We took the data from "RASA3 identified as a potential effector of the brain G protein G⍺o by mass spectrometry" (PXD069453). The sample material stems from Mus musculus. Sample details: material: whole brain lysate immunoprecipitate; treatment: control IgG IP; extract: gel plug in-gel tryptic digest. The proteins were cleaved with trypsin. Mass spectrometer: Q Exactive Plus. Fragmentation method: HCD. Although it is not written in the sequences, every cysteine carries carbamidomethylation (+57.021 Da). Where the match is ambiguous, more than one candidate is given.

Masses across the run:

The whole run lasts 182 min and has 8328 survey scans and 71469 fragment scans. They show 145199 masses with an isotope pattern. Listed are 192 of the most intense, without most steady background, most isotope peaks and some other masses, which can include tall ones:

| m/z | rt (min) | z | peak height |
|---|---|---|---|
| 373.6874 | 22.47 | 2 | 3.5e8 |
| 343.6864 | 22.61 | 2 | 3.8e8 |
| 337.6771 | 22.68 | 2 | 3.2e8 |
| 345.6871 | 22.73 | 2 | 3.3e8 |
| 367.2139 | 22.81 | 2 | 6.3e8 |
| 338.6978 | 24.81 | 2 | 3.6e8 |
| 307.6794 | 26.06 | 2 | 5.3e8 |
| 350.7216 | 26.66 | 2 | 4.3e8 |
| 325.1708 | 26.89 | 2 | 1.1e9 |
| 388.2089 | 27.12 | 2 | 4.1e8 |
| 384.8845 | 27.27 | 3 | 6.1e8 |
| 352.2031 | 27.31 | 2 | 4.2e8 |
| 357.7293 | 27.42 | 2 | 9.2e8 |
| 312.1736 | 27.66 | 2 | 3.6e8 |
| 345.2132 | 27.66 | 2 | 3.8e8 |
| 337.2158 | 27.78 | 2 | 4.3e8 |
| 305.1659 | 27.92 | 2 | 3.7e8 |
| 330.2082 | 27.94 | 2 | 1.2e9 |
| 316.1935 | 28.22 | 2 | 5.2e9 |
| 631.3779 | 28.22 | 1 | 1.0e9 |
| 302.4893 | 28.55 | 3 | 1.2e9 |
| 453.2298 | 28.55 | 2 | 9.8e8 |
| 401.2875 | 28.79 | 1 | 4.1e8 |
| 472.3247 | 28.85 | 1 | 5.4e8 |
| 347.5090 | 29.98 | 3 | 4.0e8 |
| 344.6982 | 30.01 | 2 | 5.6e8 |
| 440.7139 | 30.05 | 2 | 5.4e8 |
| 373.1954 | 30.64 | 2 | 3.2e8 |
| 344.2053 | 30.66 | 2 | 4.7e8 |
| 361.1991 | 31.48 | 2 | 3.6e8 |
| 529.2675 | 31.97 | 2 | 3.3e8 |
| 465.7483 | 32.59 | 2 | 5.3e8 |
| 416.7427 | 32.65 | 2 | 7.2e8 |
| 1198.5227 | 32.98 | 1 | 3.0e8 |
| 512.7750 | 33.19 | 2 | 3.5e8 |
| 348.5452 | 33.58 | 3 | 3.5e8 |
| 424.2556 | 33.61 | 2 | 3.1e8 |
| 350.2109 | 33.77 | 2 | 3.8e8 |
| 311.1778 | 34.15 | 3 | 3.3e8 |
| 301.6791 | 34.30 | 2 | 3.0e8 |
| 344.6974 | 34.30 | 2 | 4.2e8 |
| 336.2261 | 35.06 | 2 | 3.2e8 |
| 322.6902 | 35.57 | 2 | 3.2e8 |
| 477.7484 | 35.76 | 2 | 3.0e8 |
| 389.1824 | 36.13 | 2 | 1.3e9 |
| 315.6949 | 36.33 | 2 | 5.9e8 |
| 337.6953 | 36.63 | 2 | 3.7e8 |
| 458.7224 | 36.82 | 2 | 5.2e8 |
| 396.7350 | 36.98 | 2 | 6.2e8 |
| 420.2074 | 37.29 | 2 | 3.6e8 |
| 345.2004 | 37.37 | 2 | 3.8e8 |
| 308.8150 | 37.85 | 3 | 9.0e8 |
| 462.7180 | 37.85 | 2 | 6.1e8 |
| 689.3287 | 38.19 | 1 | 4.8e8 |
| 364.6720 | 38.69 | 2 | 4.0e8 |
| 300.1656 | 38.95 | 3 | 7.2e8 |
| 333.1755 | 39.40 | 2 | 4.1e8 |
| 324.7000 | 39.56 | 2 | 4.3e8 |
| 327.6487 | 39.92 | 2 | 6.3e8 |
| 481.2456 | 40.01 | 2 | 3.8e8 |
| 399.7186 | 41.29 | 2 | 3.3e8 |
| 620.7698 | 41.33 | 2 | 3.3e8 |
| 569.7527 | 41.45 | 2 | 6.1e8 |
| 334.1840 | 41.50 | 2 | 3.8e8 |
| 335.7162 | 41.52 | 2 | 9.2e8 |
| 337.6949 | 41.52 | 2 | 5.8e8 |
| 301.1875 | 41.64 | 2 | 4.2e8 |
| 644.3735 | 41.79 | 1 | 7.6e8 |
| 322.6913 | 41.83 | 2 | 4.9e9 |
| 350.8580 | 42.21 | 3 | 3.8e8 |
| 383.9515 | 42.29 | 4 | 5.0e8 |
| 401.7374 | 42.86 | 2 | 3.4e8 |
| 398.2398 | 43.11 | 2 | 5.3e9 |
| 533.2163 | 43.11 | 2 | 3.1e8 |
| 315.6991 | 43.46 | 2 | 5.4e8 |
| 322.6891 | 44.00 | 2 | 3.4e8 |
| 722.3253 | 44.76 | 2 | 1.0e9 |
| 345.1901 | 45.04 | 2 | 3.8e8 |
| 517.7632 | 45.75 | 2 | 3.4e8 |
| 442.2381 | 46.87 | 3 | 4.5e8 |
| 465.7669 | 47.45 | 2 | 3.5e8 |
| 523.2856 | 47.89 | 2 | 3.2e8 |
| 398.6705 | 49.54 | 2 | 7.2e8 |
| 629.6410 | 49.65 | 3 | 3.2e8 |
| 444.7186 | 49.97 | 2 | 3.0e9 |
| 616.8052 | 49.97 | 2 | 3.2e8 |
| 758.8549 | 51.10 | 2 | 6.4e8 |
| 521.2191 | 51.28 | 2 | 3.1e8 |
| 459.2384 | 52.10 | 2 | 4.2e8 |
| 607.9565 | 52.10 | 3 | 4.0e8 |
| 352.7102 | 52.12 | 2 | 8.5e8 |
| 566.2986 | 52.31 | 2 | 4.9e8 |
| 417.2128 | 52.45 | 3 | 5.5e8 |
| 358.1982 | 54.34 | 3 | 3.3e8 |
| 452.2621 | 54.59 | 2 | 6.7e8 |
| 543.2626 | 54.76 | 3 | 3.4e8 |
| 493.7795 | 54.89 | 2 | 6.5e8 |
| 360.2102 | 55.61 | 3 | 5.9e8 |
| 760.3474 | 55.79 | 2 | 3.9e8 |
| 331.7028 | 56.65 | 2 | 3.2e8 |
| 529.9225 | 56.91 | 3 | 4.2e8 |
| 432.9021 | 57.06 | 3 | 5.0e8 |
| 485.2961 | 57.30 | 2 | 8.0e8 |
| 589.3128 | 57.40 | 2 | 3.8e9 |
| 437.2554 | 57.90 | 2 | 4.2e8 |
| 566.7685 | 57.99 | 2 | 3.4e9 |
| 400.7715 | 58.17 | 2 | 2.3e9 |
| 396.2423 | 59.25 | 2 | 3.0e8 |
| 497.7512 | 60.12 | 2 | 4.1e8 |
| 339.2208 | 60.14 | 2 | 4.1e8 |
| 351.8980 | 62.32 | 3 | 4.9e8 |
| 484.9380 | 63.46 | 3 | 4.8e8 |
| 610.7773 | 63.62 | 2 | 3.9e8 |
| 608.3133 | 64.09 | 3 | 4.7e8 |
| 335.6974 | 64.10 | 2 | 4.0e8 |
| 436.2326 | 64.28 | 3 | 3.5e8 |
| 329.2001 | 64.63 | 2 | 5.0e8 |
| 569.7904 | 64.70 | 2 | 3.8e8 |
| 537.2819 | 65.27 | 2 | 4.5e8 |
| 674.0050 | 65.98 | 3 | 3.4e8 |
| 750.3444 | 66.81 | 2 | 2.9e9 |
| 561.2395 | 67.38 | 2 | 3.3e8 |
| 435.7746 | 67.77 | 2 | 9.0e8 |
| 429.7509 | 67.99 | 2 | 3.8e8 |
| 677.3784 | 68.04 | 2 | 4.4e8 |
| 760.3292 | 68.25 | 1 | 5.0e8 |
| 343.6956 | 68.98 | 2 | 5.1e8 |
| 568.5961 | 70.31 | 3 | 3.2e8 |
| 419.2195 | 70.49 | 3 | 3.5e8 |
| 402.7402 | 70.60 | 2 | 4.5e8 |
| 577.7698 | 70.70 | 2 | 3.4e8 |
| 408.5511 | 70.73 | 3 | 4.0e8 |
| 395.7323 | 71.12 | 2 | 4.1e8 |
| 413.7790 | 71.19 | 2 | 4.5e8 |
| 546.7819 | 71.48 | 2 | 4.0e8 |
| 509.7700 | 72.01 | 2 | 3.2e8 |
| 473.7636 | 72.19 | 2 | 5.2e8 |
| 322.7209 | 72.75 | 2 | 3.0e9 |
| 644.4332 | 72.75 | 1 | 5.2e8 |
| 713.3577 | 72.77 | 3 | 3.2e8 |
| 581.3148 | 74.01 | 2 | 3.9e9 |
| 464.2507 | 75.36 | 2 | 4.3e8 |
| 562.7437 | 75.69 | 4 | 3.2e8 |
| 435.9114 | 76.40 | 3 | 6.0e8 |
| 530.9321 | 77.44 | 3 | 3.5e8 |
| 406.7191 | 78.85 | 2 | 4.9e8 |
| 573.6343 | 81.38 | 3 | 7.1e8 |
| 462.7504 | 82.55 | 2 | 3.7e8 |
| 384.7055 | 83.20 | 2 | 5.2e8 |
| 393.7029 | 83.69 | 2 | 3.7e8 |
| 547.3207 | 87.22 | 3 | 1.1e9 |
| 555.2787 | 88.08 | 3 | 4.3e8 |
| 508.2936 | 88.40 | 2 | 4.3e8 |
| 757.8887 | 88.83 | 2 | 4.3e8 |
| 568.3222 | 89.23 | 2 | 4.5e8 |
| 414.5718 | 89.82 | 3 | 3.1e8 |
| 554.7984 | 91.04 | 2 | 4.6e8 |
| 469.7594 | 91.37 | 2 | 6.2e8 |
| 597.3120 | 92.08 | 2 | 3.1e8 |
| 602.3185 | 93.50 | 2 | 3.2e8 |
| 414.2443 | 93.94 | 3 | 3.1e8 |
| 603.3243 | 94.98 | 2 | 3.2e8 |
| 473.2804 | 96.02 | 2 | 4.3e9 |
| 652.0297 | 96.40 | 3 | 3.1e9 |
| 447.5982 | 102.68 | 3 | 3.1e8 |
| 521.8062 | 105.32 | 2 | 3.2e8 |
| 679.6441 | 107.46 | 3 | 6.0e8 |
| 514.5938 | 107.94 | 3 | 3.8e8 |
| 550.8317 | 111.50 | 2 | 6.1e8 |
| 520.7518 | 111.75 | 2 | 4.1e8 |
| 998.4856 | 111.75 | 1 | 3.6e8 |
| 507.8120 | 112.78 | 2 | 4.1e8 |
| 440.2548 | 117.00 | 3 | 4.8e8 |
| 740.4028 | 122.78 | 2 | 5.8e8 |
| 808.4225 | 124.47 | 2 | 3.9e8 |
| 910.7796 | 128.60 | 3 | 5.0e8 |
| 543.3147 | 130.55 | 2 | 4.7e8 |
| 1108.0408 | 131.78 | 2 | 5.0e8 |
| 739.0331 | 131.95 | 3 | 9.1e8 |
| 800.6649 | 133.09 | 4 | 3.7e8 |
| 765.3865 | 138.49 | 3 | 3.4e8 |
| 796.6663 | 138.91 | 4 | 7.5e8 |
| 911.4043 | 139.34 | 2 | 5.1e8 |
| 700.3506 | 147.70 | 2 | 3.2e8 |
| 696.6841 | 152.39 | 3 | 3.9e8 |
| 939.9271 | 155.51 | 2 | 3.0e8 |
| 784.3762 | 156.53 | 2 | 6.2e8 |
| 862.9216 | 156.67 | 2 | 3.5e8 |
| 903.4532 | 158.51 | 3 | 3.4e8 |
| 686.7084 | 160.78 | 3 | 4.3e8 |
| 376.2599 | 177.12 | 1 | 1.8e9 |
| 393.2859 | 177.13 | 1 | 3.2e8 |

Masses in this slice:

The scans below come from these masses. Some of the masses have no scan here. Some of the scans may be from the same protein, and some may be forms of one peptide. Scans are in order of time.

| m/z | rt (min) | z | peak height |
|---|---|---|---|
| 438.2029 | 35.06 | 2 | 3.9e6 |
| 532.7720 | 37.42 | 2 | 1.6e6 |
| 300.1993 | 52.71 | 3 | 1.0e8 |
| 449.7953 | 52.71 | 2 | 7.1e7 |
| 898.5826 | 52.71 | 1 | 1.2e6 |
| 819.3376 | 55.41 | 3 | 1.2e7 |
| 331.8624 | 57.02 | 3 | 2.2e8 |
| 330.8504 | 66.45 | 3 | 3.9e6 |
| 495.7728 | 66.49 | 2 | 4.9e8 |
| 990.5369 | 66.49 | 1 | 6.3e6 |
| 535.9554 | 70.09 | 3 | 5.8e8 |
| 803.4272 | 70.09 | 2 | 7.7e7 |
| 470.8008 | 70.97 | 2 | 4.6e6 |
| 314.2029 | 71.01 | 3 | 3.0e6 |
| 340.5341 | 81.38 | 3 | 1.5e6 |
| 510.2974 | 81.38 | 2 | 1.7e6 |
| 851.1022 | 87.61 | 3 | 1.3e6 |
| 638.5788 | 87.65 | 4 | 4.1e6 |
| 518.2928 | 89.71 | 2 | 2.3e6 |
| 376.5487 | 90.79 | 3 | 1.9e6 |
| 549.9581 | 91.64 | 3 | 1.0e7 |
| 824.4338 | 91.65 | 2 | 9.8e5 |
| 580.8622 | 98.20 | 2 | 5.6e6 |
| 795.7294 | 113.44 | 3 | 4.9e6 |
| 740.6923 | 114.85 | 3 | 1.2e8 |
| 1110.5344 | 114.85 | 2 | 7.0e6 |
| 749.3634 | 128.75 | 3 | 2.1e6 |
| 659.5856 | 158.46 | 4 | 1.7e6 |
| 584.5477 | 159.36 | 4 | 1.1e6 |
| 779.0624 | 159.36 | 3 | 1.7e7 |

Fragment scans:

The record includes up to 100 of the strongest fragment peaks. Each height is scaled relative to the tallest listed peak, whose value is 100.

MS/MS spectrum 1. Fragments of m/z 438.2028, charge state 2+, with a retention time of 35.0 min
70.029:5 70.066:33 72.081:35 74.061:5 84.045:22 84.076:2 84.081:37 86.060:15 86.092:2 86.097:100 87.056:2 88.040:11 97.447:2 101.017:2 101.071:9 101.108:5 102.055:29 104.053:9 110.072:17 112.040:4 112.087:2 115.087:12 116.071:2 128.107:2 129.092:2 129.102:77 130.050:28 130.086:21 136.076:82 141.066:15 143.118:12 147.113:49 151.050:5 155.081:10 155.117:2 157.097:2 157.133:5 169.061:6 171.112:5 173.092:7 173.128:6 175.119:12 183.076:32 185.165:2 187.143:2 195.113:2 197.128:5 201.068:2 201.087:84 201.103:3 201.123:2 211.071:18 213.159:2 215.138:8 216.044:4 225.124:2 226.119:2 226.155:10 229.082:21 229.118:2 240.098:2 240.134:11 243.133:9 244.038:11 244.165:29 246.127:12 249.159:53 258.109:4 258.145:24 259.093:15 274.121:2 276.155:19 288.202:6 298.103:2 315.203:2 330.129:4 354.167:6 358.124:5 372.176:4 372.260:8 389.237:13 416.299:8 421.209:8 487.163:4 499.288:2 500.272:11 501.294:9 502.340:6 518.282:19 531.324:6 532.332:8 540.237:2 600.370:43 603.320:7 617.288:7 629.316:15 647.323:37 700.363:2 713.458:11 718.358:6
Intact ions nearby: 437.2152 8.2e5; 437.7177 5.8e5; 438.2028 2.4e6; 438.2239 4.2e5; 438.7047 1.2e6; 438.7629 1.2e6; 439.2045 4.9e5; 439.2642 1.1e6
Best candidate: (ac)-DAEELEK
Confidence: probable
Alternatives: -
Source protein: Spectrin alpha chain, non-erythrocytic 1 (Sptan1, P16546)
Annotation: immonium E-H2O (84.045), immonium K-NH3 (84.081), immonium L/I (86.097), immonium D (88.040), immonium K (101.108), immonium E (102.055), y1-H2O+ (129.102), a1+ (130.050), y1-NH3+ (130.086), y1+ (147.113), a2+ (201.087), b2-H2O+ (211.071), b2+ (229.082), y2-H2O+ (258.145), y2+ (276.155), a3+ (330.129), internal EEL-H2O (354.167), b3+ (358.124), internal EEL (372.176), y3+ (389.237), b4+ (487.163), y4-H2O+ (500.272), y4+ (518.282), y5-H2O+ (629.316), y5+ (647.323), y6+ (718.358)

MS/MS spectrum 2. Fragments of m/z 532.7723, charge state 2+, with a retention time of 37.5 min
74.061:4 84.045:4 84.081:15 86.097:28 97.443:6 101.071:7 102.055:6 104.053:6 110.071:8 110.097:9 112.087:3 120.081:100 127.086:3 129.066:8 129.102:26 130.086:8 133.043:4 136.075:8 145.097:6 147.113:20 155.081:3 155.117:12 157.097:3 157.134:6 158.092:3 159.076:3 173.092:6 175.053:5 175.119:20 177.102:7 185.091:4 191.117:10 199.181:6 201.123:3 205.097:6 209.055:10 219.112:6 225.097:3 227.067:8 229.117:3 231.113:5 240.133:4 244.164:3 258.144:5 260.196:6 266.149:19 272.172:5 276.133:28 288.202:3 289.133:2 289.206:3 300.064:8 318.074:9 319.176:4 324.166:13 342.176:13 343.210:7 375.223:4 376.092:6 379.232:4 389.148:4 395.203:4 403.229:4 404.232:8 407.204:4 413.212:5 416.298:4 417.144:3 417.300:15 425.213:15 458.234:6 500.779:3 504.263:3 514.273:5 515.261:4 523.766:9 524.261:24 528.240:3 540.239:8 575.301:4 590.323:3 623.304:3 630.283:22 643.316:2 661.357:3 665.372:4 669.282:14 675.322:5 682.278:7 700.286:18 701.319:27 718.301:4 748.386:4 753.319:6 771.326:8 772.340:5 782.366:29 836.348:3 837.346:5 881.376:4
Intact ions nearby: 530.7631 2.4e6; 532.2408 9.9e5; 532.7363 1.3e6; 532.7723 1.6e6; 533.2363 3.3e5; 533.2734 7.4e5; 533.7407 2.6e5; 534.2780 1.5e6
Best candidate: (+26)-QKLEDSYR
Confidence: favoured
Alternatives: -
Source protein: Spectrin alpha chain, non-erythrocytic 1 (Sptan1, P16546), if the peptide is right
Annotation: immonium E-H2O (84.045), immonium K-NH3 (84.081), immonium L/I (86.097), immonium Q (101.071), immonium E (102.055), immonium R-NH3 (112.087), a1+ (127.086), immonium Y (136.075), b1+ (155.081), y1-NH3+ (158.092), y1+ (175.119), b2-NH3+ (266.149), b3-NH3+ (379.232), y3-H2O+ (407.204), y3+ (425.213), precursor-H2O++ (523.766), precursor-NH3++ (524.261), y4+ (540.239), b5-NH3+ (623.304), y5+ (669.282), y6+ (782.366)

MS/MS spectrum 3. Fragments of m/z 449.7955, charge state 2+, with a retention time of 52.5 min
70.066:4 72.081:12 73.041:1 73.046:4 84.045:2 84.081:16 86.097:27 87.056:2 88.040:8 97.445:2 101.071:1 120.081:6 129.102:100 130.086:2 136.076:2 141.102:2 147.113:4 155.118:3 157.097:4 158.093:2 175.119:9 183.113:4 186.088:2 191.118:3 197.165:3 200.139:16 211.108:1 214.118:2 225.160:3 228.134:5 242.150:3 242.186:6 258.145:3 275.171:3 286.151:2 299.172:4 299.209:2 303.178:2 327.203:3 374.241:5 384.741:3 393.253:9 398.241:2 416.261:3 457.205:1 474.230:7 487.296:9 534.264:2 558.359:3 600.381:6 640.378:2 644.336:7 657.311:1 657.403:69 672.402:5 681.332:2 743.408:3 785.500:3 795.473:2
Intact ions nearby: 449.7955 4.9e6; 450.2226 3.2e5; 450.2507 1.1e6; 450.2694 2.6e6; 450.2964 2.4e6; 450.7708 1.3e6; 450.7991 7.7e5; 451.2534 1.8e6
Best candidate: LKGLALQR
Confidence: secure
Alternatives: -
Source protein: Spectrin alpha chain, non-erythrocytic 1 (Sptan1, P16546)
Annotation: immonium Q-NH3 (84.045), immonium K-NH3 (84.081), immonium L/I (86.097), immonium Q (101.071), y1-NH3+ (158.093), y1+ (175.119), b2-NH3+ (225.160), internal GLA (242.150), b2+ (242.186), y2-NH3+ (286.151), b3+ (299.209), y2+ (303.178), y7-NH3++ (384.741), y7++ (393.253), y3+ (416.261), y4+ (487.296), y5+ (600.381), y6-NH3+ (640.378), y6+ (657.403), y7+ (785.500)

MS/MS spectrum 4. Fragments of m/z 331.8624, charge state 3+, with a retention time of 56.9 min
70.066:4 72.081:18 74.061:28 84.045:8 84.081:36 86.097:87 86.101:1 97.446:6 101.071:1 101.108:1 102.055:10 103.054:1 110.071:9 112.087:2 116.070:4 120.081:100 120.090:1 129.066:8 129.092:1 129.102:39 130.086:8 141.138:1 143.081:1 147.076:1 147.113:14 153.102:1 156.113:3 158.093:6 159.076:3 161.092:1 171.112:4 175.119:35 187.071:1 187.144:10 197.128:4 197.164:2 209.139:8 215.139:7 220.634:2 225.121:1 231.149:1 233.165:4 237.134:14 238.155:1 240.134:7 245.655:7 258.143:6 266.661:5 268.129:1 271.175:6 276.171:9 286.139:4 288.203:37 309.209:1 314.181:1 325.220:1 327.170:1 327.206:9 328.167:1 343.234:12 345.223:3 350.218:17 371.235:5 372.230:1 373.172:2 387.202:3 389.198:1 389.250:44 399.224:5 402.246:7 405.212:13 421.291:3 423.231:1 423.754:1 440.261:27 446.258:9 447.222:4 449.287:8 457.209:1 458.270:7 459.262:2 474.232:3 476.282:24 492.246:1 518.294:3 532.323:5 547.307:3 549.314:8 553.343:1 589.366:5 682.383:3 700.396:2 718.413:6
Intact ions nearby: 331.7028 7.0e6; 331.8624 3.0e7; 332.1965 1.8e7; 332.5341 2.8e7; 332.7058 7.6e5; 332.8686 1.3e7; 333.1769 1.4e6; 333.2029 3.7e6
Best candidate: FKELSTLR
Confidence: secure
Alternatives: -
Source protein: Spectrin alpha chain, non-erythrocytic 1 (Sptan1, P16546)
Annotation: immonium T (74.061), immonium E-H2O (84.045), immonium K-NH3 (84.081), immonium L/I (86.097), immonium K (101.108), immonium E (102.055), immonium R-NH3 (112.087), immonium F (120.081), y1-NH3+ (158.093), y1+ (175.119), internal TL-CO (187.144), y5+++ (197.128), internal TL (215.139), internal KE-H2O (240.134), internal KE (258.143), y2-NH3+ (271.175), b2+ (276.171), y2+ (288.203), b3-H2O+ (387.202), y3+ (389.250), b3+ (405.212), y7++ (423.754), y4-H2O+ (458.270), y4+ (476.282), b4+ (518.294), y5+ (589.366), y6-H2O+ (700.396), y6+ (718.413)

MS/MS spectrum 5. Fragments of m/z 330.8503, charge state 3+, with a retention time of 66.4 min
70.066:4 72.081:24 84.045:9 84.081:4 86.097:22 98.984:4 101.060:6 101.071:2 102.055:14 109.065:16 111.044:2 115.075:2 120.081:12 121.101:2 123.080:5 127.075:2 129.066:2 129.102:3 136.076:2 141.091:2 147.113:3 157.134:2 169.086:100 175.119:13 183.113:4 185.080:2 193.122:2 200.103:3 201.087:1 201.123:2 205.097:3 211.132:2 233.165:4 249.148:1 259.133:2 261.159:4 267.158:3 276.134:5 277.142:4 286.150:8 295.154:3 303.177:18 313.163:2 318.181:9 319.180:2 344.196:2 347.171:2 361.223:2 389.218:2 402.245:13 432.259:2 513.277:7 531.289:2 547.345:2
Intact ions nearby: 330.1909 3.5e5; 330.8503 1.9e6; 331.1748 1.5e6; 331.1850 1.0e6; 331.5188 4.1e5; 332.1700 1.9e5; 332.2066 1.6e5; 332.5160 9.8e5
Best candidate: LFGAAEVQR
Confidence: secure
Alternatives: -
Source protein: Spectrin alpha chain, non-erythrocytic 1 (Sptan1, P16546)
Annotation: immonium V (72.081), immonium E-H2O (84.045), immonium L/I (86.097), immonium Q (101.071), immonium E (102.055), immonium F (120.081), y1+ (175.119), internal GAA (200.103), a2+ (233.165), b2+ (261.159), internal FGA (276.134), y2-NH3+ (286.150), y2+ (303.177), b3+ (318.181), internal FGAA (347.171), a4+ (361.223), b4+ (389.218), y3+ (402.245), y4-H2O+ (513.277), y4+ (531.289)

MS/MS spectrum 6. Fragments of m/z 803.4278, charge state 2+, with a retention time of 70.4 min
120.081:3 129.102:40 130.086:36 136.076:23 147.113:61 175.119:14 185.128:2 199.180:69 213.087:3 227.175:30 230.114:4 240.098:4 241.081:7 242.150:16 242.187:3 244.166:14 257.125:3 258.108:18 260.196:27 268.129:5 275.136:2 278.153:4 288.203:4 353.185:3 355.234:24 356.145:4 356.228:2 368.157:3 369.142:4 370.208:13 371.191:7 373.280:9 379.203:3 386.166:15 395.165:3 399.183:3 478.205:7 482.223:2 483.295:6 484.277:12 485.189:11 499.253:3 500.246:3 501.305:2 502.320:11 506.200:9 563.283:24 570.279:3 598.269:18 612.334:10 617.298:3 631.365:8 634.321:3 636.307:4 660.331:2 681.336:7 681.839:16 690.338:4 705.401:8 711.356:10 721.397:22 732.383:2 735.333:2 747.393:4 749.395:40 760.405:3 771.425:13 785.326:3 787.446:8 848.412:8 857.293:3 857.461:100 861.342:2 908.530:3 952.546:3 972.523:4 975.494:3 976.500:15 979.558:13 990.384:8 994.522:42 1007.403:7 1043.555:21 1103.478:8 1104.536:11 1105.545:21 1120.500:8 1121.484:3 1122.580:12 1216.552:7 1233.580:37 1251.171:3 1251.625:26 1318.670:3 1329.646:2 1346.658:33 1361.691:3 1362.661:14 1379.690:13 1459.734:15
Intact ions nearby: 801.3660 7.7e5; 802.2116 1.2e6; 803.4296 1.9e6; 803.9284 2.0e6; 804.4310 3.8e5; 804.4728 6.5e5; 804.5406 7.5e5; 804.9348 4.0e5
Best candidate: LIQEQHPEEELIK
Confidence: secure
Alternatives: -
Source protein: Spectrin alpha chain, non-erythrocytic 1 (Sptan1, P16546)
Annotation: y1-H2O+ (129.102), y1-NH3+ (130.086), y1+ (147.113), a2+ (199.180), b2+ (227.175), internal QE-CO (230.114), internal QE-H2O (240.098), internal IQ (242.150), y2-H2O+ (242.187), internal QE (258.108), y2+ (260.196), b3+ (355.234), internal PEE (356.145), internal QEQ-H2O (368.157), internal IQE (371.191), y3+ (373.280), internal QEQ (386.166), internal EQH (395.165), b4+ (484.277), internal PEEE (485.189), internal IQEQ (499.253), y4+ (502.320), internal PEEEL (598.269), b5+ (612.334), b10++ (617.298), y5+ (631.365), y11-H2O++ (681.336), y11-NH3++ (681.839), y11++ (690.338), internal PEEELI (711.356), a6+ (721.397), b6+ (749.395), y6+ (760.405), y7+ (857.461), b8+ (975.494), y8-H2O+ (976.500), y8+ (994.522), b9+ (1104.536), y9-NH3+ (1105.545), y9+ (1122.580), b10-NH3+ (1216.552), b10+ (1233.580), y10+ (1251.625), a11+ (1318.670), b11-NH3+ (1329.646), b11+ (1346.658), y11-NH3+ (1362.661), y11+ (1379.690), b12+ (1459.734)

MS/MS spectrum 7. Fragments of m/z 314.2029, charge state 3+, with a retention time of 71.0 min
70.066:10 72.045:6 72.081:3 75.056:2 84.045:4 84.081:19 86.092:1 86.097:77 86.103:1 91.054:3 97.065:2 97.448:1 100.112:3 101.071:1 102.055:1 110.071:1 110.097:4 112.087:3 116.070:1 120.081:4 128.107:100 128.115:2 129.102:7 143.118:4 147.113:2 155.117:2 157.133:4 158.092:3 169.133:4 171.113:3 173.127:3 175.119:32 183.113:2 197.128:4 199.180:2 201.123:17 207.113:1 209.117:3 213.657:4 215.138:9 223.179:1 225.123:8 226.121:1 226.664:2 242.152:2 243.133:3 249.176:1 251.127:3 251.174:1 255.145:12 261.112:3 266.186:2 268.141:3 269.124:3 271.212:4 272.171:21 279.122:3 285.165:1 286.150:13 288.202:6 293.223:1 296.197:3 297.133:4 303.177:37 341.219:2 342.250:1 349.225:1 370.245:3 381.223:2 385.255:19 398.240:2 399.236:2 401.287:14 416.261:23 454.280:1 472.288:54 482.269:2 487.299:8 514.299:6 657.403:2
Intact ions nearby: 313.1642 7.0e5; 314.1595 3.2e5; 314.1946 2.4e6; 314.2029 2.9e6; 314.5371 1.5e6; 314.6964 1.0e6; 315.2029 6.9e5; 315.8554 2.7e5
Against scan 3, this peptide measures about 42.01 Da heavier. Shared peaks include scan 3's y1+, y2+, y3+, y4+ and y6+. Shifted by that mass: scan 3's b3+ to 341.219.
Best candidate: (ac)-LKGLALQR
Confidence: probable
Alternatives: -
Source protein: Spectrin alpha chain, non-erythrocytic 1 (Sptan1, P16546)
Annotation: immonium Q-NH3 (84.045), immonium K-NH3 (84.081), immonium L/I (86.097), immonium Q (101.071), immonium R-NH3 (112.087), a1+ (128.107), y1-NH3+ (158.092), b3++ (171.113), y1+ (175.119), internal LQ (242.152), b2-H2O+ (266.186), y2-H2O+ (285.165), y2-NH3+ (286.150), y2+ (303.177), b3+ (341.219), internal KGLA (370.245), y3-NH3+ (399.236), y3+ (416.261), y4+ (487.299), y6+ (657.403)

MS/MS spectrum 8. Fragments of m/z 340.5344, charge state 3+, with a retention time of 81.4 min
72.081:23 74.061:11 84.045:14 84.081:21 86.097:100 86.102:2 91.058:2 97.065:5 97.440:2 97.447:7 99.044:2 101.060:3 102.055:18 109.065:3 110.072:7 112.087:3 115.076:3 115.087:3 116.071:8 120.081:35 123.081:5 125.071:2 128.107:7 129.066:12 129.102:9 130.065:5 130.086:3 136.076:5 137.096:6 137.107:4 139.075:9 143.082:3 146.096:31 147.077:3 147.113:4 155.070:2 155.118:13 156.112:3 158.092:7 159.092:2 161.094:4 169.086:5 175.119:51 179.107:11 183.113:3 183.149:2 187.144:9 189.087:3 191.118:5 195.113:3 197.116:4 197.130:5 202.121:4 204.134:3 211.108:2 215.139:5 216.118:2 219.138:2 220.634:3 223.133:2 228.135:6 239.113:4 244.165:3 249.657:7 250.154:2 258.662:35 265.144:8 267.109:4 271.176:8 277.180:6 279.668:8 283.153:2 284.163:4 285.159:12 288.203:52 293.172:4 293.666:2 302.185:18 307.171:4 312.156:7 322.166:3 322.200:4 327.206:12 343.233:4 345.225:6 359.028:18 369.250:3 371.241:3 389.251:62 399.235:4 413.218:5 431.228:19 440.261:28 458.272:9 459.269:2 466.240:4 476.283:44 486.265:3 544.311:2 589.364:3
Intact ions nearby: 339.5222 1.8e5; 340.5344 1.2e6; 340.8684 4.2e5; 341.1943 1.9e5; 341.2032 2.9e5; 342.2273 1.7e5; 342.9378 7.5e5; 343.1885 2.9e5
Against scan 4, this peptide measures about 26.02 Da heavier. Shared peaks include scan 4's y1+, y2+, y3+, y4+ and y5+. Shifted by that mass: scan 4's b2+ to 302.185, b3+ to 431.228, b4+ to 544.311.
Best candidate: (+26)-FKELSTLR
Confidence: probable
Alternatives: -
Source protein: Spectrin alpha chain, non-erythrocytic 1 (Sptan1, P16546)
Annotation: immonium T (74.061), immonium E-H2O (84.045), immonium K-NH3 (84.081), immonium L/I (86.097), immonium E (102.055), immonium R-NH3 (112.087), immonium F (120.081), b2-NH3++ (143.082), a1+ (146.096), y1-NH3+ (158.092), y1+ (175.119), internal TL-CO (187.144), internal ST (189.087), internal TL-H2O (197.130), internal TL (215.139), b3++ (216.118), y2-NH3+ (271.176), b2-NH3+ (285.159), y2+ (288.203), b2+ (302.185), b5-H2O++ (307.171), y3-H2O+ (371.241), y3+ (389.251), b3-H2O+ (413.218), b3+ (431.228), y4-H2O+ (458.272), y4+ (476.283), b4+ (544.311), y5+ (589.364)

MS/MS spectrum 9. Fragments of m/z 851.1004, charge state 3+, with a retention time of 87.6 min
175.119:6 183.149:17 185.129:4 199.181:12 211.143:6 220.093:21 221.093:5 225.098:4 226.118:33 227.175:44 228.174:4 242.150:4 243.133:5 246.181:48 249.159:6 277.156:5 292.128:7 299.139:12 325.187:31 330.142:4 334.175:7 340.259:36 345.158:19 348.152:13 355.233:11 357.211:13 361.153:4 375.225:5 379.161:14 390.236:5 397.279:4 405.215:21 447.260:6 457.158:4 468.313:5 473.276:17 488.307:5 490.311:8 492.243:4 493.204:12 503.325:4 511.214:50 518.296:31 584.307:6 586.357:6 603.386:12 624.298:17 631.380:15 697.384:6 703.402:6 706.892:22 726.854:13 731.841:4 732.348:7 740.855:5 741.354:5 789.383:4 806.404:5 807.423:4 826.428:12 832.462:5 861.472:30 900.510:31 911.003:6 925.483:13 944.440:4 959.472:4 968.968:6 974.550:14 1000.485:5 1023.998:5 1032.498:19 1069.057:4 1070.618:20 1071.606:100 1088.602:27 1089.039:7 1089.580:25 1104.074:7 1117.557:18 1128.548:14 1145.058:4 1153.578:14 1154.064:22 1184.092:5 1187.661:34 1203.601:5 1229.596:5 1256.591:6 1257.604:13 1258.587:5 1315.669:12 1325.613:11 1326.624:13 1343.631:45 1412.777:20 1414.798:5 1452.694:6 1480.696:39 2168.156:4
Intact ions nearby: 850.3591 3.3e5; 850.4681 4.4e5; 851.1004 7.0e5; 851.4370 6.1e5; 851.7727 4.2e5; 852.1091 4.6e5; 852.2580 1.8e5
Best candidate: ALCAEADRLQQSHPLSASQIQ(deam)VK
Confidence: secure
Alternatives: -
Source protein: Spectrin alpha chain, non-erythrocytic 1 (Sptan1, P16546)
Annotation: b2+ (185.129), y2+ (246.181), b3+ (345.158), y3-H2O+ (357.211), y3+ (375.225), y4+ (488.307), b9-NH3++ (492.243), internal PLSASQ (584.307), y6+ (703.402), b13-H2O++ (731.841), b13-NH3++ (732.348), b13++ (740.855), b13++ isotope (741.354), b14++ (789.383), y8+ (861.472), y16++ (911.003), b18-H2O++ (959.472), y9+ (974.550), b9+ (1000.485), b19-NH3++ (1023.998), b19++ (1032.498), y10+ (1071.606), b20++ (1089.039), y20++ (1104.074), b10+ (1128.548), b21-NH3++ (1145.058), b21++ (1153.578), y21++ (1184.092), b11+ (1256.591), b12-H2O+ (1325.613), b12-NH3+ (1326.624), b12+ (1343.631), a13+ (1452.694), b13+ (1480.696)

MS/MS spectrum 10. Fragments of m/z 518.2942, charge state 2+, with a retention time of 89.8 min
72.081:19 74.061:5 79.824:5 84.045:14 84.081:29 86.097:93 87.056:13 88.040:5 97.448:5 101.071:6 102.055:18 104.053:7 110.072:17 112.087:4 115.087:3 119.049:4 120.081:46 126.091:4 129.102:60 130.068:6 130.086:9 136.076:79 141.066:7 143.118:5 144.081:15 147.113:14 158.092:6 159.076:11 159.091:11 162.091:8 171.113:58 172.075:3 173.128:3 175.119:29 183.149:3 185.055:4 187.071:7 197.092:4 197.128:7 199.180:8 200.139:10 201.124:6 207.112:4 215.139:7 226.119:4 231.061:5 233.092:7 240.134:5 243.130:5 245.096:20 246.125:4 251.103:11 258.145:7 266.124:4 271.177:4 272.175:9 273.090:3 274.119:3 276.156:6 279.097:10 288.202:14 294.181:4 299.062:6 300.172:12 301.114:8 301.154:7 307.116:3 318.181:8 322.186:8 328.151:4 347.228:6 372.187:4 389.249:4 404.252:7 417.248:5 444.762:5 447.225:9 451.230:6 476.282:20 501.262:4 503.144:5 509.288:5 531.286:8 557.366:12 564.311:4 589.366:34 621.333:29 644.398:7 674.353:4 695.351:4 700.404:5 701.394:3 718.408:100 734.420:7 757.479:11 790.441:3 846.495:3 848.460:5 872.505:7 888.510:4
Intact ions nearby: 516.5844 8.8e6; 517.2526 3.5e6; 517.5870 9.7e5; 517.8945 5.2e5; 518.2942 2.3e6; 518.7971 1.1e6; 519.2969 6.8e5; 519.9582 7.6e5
Relative to scan 4, this peptide measures about 42.01 Da heavier. Recurring here: that scan's y1+, y2+, y3+, y4+, y5+ and y6+. Moved by the same mass: that scan's b2+ to 318.181, b3+ to 447.225.
Best candidate: (ac)-FKELSTLR
Confidence: uncertain
Alternatives: FK(ac)ELSTLR (uncertain)
The peaks do not settle the modification site.
Source protein: Spectrin alpha chain, non-erythrocytic 1 (Sptan1, P16546)
Annotation, taking the likeliest candidate: immonium T (74.061), immonium E-H2O (84.045), immonium K-NH3 (84.081), immonium L/I (86.097), immonium E (102.055), immonium R-NH3 (112.087), immonium F (120.081), y1-NH3+ (158.092), a1+ (162.091), y1+ (175.119), y2-NH3+ (271.177), y2+ (288.202), b2-H2O+ (300.172), b2-NH3+ (301.154), b2+ (318.181), y3+ (389.249), b3+ (447.225), y4+ (476.282), precursor-H2O++ (509.288), y5+ (589.366), y6-H2O+ (700.404), y6+ (718.408)

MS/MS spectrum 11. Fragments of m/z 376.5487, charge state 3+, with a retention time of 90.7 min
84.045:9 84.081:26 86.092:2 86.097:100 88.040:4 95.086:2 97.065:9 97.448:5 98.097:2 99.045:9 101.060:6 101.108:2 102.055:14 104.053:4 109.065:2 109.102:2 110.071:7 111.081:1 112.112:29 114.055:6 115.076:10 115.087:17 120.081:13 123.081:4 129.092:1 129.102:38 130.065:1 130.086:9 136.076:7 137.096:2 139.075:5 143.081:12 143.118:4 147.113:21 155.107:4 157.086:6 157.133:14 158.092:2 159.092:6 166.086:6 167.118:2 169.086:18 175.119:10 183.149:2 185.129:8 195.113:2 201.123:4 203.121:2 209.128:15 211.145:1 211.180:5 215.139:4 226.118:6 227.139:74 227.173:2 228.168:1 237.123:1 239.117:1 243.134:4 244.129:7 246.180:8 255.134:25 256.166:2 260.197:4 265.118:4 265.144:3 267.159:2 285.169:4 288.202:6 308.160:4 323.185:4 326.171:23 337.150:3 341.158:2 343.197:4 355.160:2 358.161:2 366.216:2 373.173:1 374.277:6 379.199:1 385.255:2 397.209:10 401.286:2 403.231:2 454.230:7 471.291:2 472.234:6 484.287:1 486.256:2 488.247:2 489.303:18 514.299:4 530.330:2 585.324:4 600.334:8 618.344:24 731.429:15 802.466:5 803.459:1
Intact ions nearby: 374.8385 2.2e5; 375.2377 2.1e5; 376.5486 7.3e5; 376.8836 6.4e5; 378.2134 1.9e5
Best candidate: (+26)-DLAALEDKVK
Confidence: favoured
Alternatives: -
Source protein: Spectrin alpha chain, non-erythrocytic 1 (Sptan1, P16546), if the peptide is right
Annotation: immonium E-H2O (84.045), immonium K-NH3 (84.081), immonium L/I (86.097), immonium D (88.040), immonium K (101.108), immonium E (102.055), a1+ (114.055), internal AA-CO (115.087), y1-H2O+ (129.102), y1-NH3+ (130.086), internal AA (143.081), y1+ (147.113), internal LA-CO (157.133), internal LA (185.129), internal LE-CO (215.139), a2+ (227.139), y2-H2O+ (228.168), b2-H2O+ (237.123), internal LE (243.134), internal DK (244.129), y2+ (246.180), b2+ (255.134), internal LAA (256.166), b3-H2O+ (308.160), b3+ (326.171), internal DKV (343.197), internal EDK-H2O (355.160), internal LED (358.161), y6++ (366.216), internal EDK (373.173), y3+ (374.277), b4-H2O+ (379.199), b4+ (397.209), y4-H2O+ (471.291), internal LEDK (486.256), y4+ (489.303), y5-H2O+ (600.334), y5+ (618.344), y6+ (731.429), y7+ (802.466)

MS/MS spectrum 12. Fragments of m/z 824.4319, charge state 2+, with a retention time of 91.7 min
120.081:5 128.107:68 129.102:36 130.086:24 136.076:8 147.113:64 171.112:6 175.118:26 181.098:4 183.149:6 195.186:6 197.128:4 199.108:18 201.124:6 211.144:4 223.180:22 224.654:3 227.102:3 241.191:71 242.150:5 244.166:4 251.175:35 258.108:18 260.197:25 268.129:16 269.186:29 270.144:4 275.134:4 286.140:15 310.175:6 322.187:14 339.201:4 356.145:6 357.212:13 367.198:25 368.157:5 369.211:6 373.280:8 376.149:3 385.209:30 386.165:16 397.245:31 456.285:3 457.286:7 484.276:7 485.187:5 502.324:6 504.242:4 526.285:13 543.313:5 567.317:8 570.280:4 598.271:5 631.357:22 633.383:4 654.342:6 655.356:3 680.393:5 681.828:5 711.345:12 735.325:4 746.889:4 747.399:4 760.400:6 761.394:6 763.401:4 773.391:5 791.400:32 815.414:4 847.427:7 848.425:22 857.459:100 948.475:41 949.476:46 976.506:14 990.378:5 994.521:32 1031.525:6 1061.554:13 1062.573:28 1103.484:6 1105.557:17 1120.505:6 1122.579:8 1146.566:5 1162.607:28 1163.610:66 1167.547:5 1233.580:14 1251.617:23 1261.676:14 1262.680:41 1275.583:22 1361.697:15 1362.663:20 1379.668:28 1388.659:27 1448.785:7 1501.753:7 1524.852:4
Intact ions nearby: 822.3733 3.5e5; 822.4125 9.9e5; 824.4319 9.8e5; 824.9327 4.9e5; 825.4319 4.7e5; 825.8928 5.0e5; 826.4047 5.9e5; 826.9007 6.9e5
Compared with scan 6, the neutral mass is about 42.01 Da heavier. The peaks in common include that scan's y4+, y5+, y6+, y7+, y8+, y9+, y10+ and y11+. Shifted by that mass: scan 6's b2+ to 269.186, b3+ to 397.245, b4+ to 526.285, b5+ to 654.342, b6+ to 791.400.
Best candidate: (ac)-LIQEQHPEEELIK
Confidence: probable
Alternatives: -
Source protein: Spectrin alpha chain, non-erythrocytic 1 (Sptan1, P16546)
Annotation: a1+ (128.107), y1-H2O+ (129.102), y1-NH3+ (130.086), y1+ (147.113), internal PE-CO (199.108), internal PE (227.102), a2+ (241.191), internal IQ (242.150), b2-H2O+ (251.175), internal QE (258.108), y2+ (260.197), b2+ (269.186), internal PEE (356.145), internal QEQ-H2O (368.157), y3+ (373.280), internal QEQ (386.165), b3+ (397.245), internal PEEE (485.187), y4+ (502.324), b4+ (526.285), internal PEEEL (598.271), y5+ (631.357), b5+ (654.342), y11-NH3++ (681.828), y12++ (746.889), y6+ (760.400), b6-H2O+ (773.391), b6+ (791.400), precursor-H2O++ (815.414), y7+ (857.459), y8-H2O+ (976.506), y8+ (994.521), y9-NH3+ (1105.557), y9+ (1122.579), y10+ (1251.617), b10+ (1275.583), y11-NH3+ (1362.663), y11+ (1379.668), b11+ (1388.659), b12+ (1501.753)

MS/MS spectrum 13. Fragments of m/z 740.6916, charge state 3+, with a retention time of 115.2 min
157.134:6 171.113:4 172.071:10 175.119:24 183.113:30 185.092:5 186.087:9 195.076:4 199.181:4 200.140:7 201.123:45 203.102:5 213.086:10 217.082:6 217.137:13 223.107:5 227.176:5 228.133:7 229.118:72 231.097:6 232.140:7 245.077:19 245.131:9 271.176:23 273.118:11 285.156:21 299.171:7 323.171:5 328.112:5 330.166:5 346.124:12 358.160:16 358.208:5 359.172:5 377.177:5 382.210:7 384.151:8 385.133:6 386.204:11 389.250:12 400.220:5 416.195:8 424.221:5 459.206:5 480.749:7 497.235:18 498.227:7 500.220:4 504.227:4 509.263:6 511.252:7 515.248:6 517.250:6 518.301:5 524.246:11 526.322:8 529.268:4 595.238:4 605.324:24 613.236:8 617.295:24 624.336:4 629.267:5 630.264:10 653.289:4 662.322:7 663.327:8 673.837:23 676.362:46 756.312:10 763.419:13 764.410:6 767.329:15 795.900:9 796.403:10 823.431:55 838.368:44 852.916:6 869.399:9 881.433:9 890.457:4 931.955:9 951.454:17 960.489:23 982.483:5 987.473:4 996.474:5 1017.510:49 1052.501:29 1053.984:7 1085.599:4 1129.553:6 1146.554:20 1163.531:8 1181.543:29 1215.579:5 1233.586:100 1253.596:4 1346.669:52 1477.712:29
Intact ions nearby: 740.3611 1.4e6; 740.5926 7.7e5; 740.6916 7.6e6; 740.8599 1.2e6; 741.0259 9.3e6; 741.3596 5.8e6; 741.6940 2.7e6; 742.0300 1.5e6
Best candidate: LDETGNLMISEGHFASETIR
Confidence: secure
Alternatives: -
Source protein: Spectrin alpha chain, non-erythrocytic 1 (Sptan1, P16546)
Annotation: internal GN (172.071), y1+ (175.119), internal NL-CO (200.140), a2+ (201.123), internal ET-CO (203.102), internal ET-H2O (213.086), internal SE (217.082), internal LM-CO (217.137), internal NL (228.133), b2+ (229.118), internal ET (231.097), internal DE (245.077), internal LM (245.131), y2-NH3+ (271.176), internal TGN (273.118), internal GNL (285.156), internal DET-H2O (328.112), a3+ (330.166), internal DET (346.124), b3+ (358.160), internal NLM (359.172), internal TGNL (386.204), y3+ (389.250), internal GNLM (416.195), b4+ (459.206), y8++ (480.749), y9++ (509.263), y5+ (605.324), y11++ (617.295), y12++ (673.837), y6+ (676.362), y14++ (795.900), y14++ isotope (796.403), y7+ (823.431), y15++ (852.916), y16++ (881.433), y17++ (931.955), y8+ (960.489), b9+ (987.473), y18++ (996.474), y9+ (1017.510), y19++ (1053.984), y10+ (1146.554), y11-H2O+ (1215.579), y11+ (1233.586), y12+ (1346.669), y13+ (1477.712)

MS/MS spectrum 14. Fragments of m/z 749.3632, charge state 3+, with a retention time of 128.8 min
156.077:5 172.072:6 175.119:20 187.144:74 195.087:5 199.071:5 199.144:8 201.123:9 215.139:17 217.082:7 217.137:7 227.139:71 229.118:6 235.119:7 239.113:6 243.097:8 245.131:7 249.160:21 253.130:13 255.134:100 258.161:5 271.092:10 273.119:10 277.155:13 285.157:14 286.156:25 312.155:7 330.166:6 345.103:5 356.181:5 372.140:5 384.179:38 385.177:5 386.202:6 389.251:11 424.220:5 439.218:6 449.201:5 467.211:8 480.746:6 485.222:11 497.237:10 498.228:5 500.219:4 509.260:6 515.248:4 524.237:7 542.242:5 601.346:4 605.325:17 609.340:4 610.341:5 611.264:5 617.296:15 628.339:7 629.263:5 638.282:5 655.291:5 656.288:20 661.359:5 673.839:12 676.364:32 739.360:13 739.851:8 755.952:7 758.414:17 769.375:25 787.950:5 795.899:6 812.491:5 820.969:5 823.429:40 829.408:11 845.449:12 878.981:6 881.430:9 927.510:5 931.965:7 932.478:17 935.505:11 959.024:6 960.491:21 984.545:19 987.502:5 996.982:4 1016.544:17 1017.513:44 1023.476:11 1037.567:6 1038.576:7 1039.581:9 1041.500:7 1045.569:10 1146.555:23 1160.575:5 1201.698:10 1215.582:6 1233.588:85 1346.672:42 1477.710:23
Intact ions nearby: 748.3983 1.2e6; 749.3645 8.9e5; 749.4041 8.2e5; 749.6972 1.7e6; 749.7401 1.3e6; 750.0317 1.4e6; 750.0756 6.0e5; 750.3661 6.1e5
Compared with scan 13, the neutral mass is about 26.01 Da heavier. Shared peaks include that scan's y11+, y11++, y12+, y12++, y13+, y14++, y16++ and y17++. Moved by the same mass: that scan's b2+ to 255.134, b3+ to 384.179, b4+ to 485.222.
Best candidate: (+26)-LDETGNLMISEGHFASETIR
Confidence: probable
Alternatives: -
Source protein: Spectrin alpha chain, non-erythrocytic 1 (Sptan1, P16546)
Annotation: internal GN (172.072), y1+ (175.119), internal TI-CO (187.144), internal GH (195.087), internal SE-H2O (199.071), internal IS (201.123), internal TI (215.139), internal SE (217.082), internal LM-CO (217.137), a2+ (227.139), internal LM (245.131), b2+ (255.134), internal TGN (273.119), internal GNL (285.157), internal ISE-H2O (312.155), internal ISE (330.166), a3+ (356.181), b3+ (384.179), internal TGNL (386.202), y3+ (389.251), b4-H2O+ (467.211), y8++ (480.746), b4+ (485.222), y9++ (509.260), b5-H2O+ (524.237), b5+ (542.242), y5+ (605.325), y11++ (617.296), b6-H2O+ (638.282), b6+ (656.288), y12++ (673.839), y6+ (676.364), y13++ (739.360), b7+ (769.375), y14++ (795.899), y7+ (823.429), y16++ (881.430), y17++ (931.965), y8+ (960.491), y9+ (1017.513), y10+ (1146.555), y11-H2O+ (1215.582), y11+ (1233.588), y12+ (1346.672), y13+ (1477.710)

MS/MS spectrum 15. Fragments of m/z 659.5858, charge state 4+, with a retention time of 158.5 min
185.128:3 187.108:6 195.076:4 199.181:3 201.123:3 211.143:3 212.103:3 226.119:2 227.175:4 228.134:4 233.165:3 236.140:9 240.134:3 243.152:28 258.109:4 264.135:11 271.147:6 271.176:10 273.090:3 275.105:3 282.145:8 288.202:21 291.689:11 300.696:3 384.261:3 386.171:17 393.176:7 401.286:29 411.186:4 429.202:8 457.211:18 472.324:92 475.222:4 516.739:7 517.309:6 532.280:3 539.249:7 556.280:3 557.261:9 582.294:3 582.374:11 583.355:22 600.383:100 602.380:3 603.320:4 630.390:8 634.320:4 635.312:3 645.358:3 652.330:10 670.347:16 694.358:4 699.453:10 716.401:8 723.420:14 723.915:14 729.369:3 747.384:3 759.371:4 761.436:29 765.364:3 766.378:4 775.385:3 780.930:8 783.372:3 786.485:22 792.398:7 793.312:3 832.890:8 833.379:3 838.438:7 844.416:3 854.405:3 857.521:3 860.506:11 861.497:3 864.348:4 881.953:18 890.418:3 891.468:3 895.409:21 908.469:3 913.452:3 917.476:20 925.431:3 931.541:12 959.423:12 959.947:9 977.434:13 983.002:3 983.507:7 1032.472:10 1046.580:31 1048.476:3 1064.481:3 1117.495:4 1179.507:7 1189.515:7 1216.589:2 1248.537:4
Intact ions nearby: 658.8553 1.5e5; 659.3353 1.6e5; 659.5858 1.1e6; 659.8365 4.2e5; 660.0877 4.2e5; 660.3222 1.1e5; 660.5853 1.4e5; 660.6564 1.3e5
Best candidate: (carb)-EKEQLMASDDFGRDLASVQALLR
Confidence: outside chance
Alternatives: EK(carb)EQLMASDDFGRDLASVQALLR (outside chance)
The peaks do not settle the modification site.
Source protein: Spectrin alpha chain, non-erythrocytic 1 (Sptan1, P16546), if the peptide is right
Annotation, taking the likeliest candidate: internal LA (185.128), internal SV (187.108), internal LL-CO (199.181), internal LL (227.175), internal VQ (228.134), internal EQ (258.109), y2-NH3+ (271.176), y2+ (288.202), y5++ (300.696), y3-NH3+ (384.261), b6-NH3++ (393.176), y3+ (401.286), y4+ (472.324), y5-NH3+ (583.355), y5+ (600.383), y6+ (699.453), y13++ (723.420), y13++ isotope (723.915), y14++ (780.930), b21+++ (783.372), y7+ (786.485), y15++ (838.438), y8+ (857.521), y16++ (881.953), y17-H2O++ (908.469), y17++ (917.476), b16++ (925.431), b17-H2O++ (959.947), y18++ (983.002), y18++ isotope (983.507)

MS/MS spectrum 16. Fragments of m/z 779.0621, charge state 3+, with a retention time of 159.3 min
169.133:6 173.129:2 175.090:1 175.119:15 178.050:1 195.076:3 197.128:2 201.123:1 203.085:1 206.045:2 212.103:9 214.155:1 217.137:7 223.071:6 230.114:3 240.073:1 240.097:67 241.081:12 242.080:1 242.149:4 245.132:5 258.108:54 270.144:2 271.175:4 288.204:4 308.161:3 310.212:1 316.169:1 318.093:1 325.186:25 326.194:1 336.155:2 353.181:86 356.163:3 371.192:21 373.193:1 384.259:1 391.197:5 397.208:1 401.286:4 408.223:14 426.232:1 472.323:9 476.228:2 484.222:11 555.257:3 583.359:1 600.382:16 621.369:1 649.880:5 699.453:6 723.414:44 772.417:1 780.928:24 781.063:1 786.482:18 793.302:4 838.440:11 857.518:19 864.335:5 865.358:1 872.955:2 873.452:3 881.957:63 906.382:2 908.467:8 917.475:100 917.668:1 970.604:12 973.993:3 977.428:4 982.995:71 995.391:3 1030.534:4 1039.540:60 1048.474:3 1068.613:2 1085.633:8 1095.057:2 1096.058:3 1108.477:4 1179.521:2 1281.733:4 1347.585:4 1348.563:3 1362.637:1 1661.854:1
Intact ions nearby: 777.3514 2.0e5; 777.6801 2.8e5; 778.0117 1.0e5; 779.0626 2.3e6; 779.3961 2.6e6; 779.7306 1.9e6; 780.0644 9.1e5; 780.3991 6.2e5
Best candidate: EQLMASDDFGRDLASVQALLR
Confidence: secure
Alternatives: -
Source protein: Spectrin alpha chain, non-erythrocytic 1 (Sptan1, P16546)
Annotation: internal MA-CO (175.090), y1+ (175.119), internal MA (203.085), internal QL-CO (214.155), internal LM-CO (217.137), a2+ (230.114), b2-H2O+ (240.097), b2-NH3+ (241.081), internal QL (242.149), internal LM (245.132), b2+ (258.108), y2-NH3+ (271.175), y2+ (288.204), internal LMA (316.169), internal SDD (318.093), b3-H2O+ (353.181), b3+ (371.192), internal QLM (373.193), y3-NH3+ (384.259), y3+ (401.286), y4+ (472.323), internal DFGR (476.228), b4-H2O+ (484.222), b5-H2O+ (555.257), y5-NH3+ (583.359), y5+ (600.382), y11++ (621.369), y12++ (649.880), y6+ (699.453), y13++ (723.414), y14-NH3++ (772.417), y14++ (780.928), y7+ (786.482), y15++ (838.440), y8+ (857.518), y16-H2O++ (872.955), y16-NH3++ (873.452), y16++ (881.957), y17-H2O++ (908.467), y17++ (917.475), y9+ (970.604), y18-H2O++ (973.993), y18++ (982.995), y19-H2O++ (1030.534), y19++ (1039.540), y10-NH3+ (1068.613), y10+ (1085.633), y20-NH3++ (1095.057), y12-NH3+ (1281.733)

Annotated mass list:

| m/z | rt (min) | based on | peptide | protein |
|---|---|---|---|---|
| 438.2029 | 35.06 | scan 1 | (ac)-DAEELEK | Sptan1 |
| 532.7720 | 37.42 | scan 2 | (+26)-QKLEDSYR (uncertain) | Sptan1, if the peptide is right |
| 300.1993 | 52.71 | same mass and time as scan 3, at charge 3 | LKGLALQR | Sptan1 |
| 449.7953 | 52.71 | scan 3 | LKGLALQR | Sptan1 |
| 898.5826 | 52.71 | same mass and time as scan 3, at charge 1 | LKGLALQR | Sptan1 |
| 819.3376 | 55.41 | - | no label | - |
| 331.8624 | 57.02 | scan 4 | FKELSTLR | Sptan1 |
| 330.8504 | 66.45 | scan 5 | LFGAAEVQR | Sptan1 |
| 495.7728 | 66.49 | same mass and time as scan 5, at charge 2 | LFGAAEVQR | Sptan1 |
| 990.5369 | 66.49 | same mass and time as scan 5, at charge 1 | LFGAAEVQR | Sptan1 |
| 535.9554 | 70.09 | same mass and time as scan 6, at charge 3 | LIQEQHPEEELIK | Sptan1 |
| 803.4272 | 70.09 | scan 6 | LIQEQHPEEELIK | Sptan1 |
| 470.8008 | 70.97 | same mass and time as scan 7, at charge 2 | (ac)-LKGLALQR | Sptan1 |
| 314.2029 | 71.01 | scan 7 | (ac)-LKGLALQR | Sptan1 |
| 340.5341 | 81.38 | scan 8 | (+26)-FKELSTLR | Sptan1 |
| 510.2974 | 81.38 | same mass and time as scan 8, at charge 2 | (+26)-FKELSTLR | Sptan1 |
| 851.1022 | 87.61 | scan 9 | ALCAEADRLQQSHPLSASQIQ(deam)VK | Sptan1 |
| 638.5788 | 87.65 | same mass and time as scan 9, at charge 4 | ALCAEADRLQQSHPLSASQIQ(deam)VK | Sptan1 |
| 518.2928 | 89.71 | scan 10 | (ac)-FKELSTLR (site uncertain) | Sptan1 |
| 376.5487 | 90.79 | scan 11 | (+26)-DLAALEDKVK (uncertain) | Sptan1, if the peptide is right |
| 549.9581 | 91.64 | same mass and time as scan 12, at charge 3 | (ac)-LIQEQHPEEELIK | Sptan1 |
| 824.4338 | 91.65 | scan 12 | (ac)-LIQEQHPEEELIK | Sptan1 |
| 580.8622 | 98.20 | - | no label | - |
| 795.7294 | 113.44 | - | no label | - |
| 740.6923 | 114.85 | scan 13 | LDETGNLMISEGHFASETIR | Sptan1 |
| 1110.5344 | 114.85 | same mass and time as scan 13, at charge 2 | LDETGNLMISEGHFASETIR | Sptan1 |
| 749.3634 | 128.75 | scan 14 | (+26)-LDETGNLMISEGHFASETIR | Sptan1 |
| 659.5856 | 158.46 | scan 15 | (carb)-EKEQLMASDDFGRDLASVQALLR (only a guess) | Sptan1, if the peptide is right |
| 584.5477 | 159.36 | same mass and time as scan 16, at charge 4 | EQLMASDDFGRDLASVQALLR | Sptan1 |
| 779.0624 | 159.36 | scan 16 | EQLMASDDFGRDLASVQALLR | Sptan1 |

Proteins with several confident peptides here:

- Scans 1, 3, 4, 5, 6, 7, 8, 9, 10, 12, 13, 14 and 16: 8 peptides of Spectrin alpha chain, non-erythrocytic 1 (Sptan1, P16546). These scans cover residues 29-36, 52-58, 102-121, 215-227, 240-247, 251-259, 275-295 and 313-335 of its 2472 residues. Scans 2, 11 and 15 may belong here too.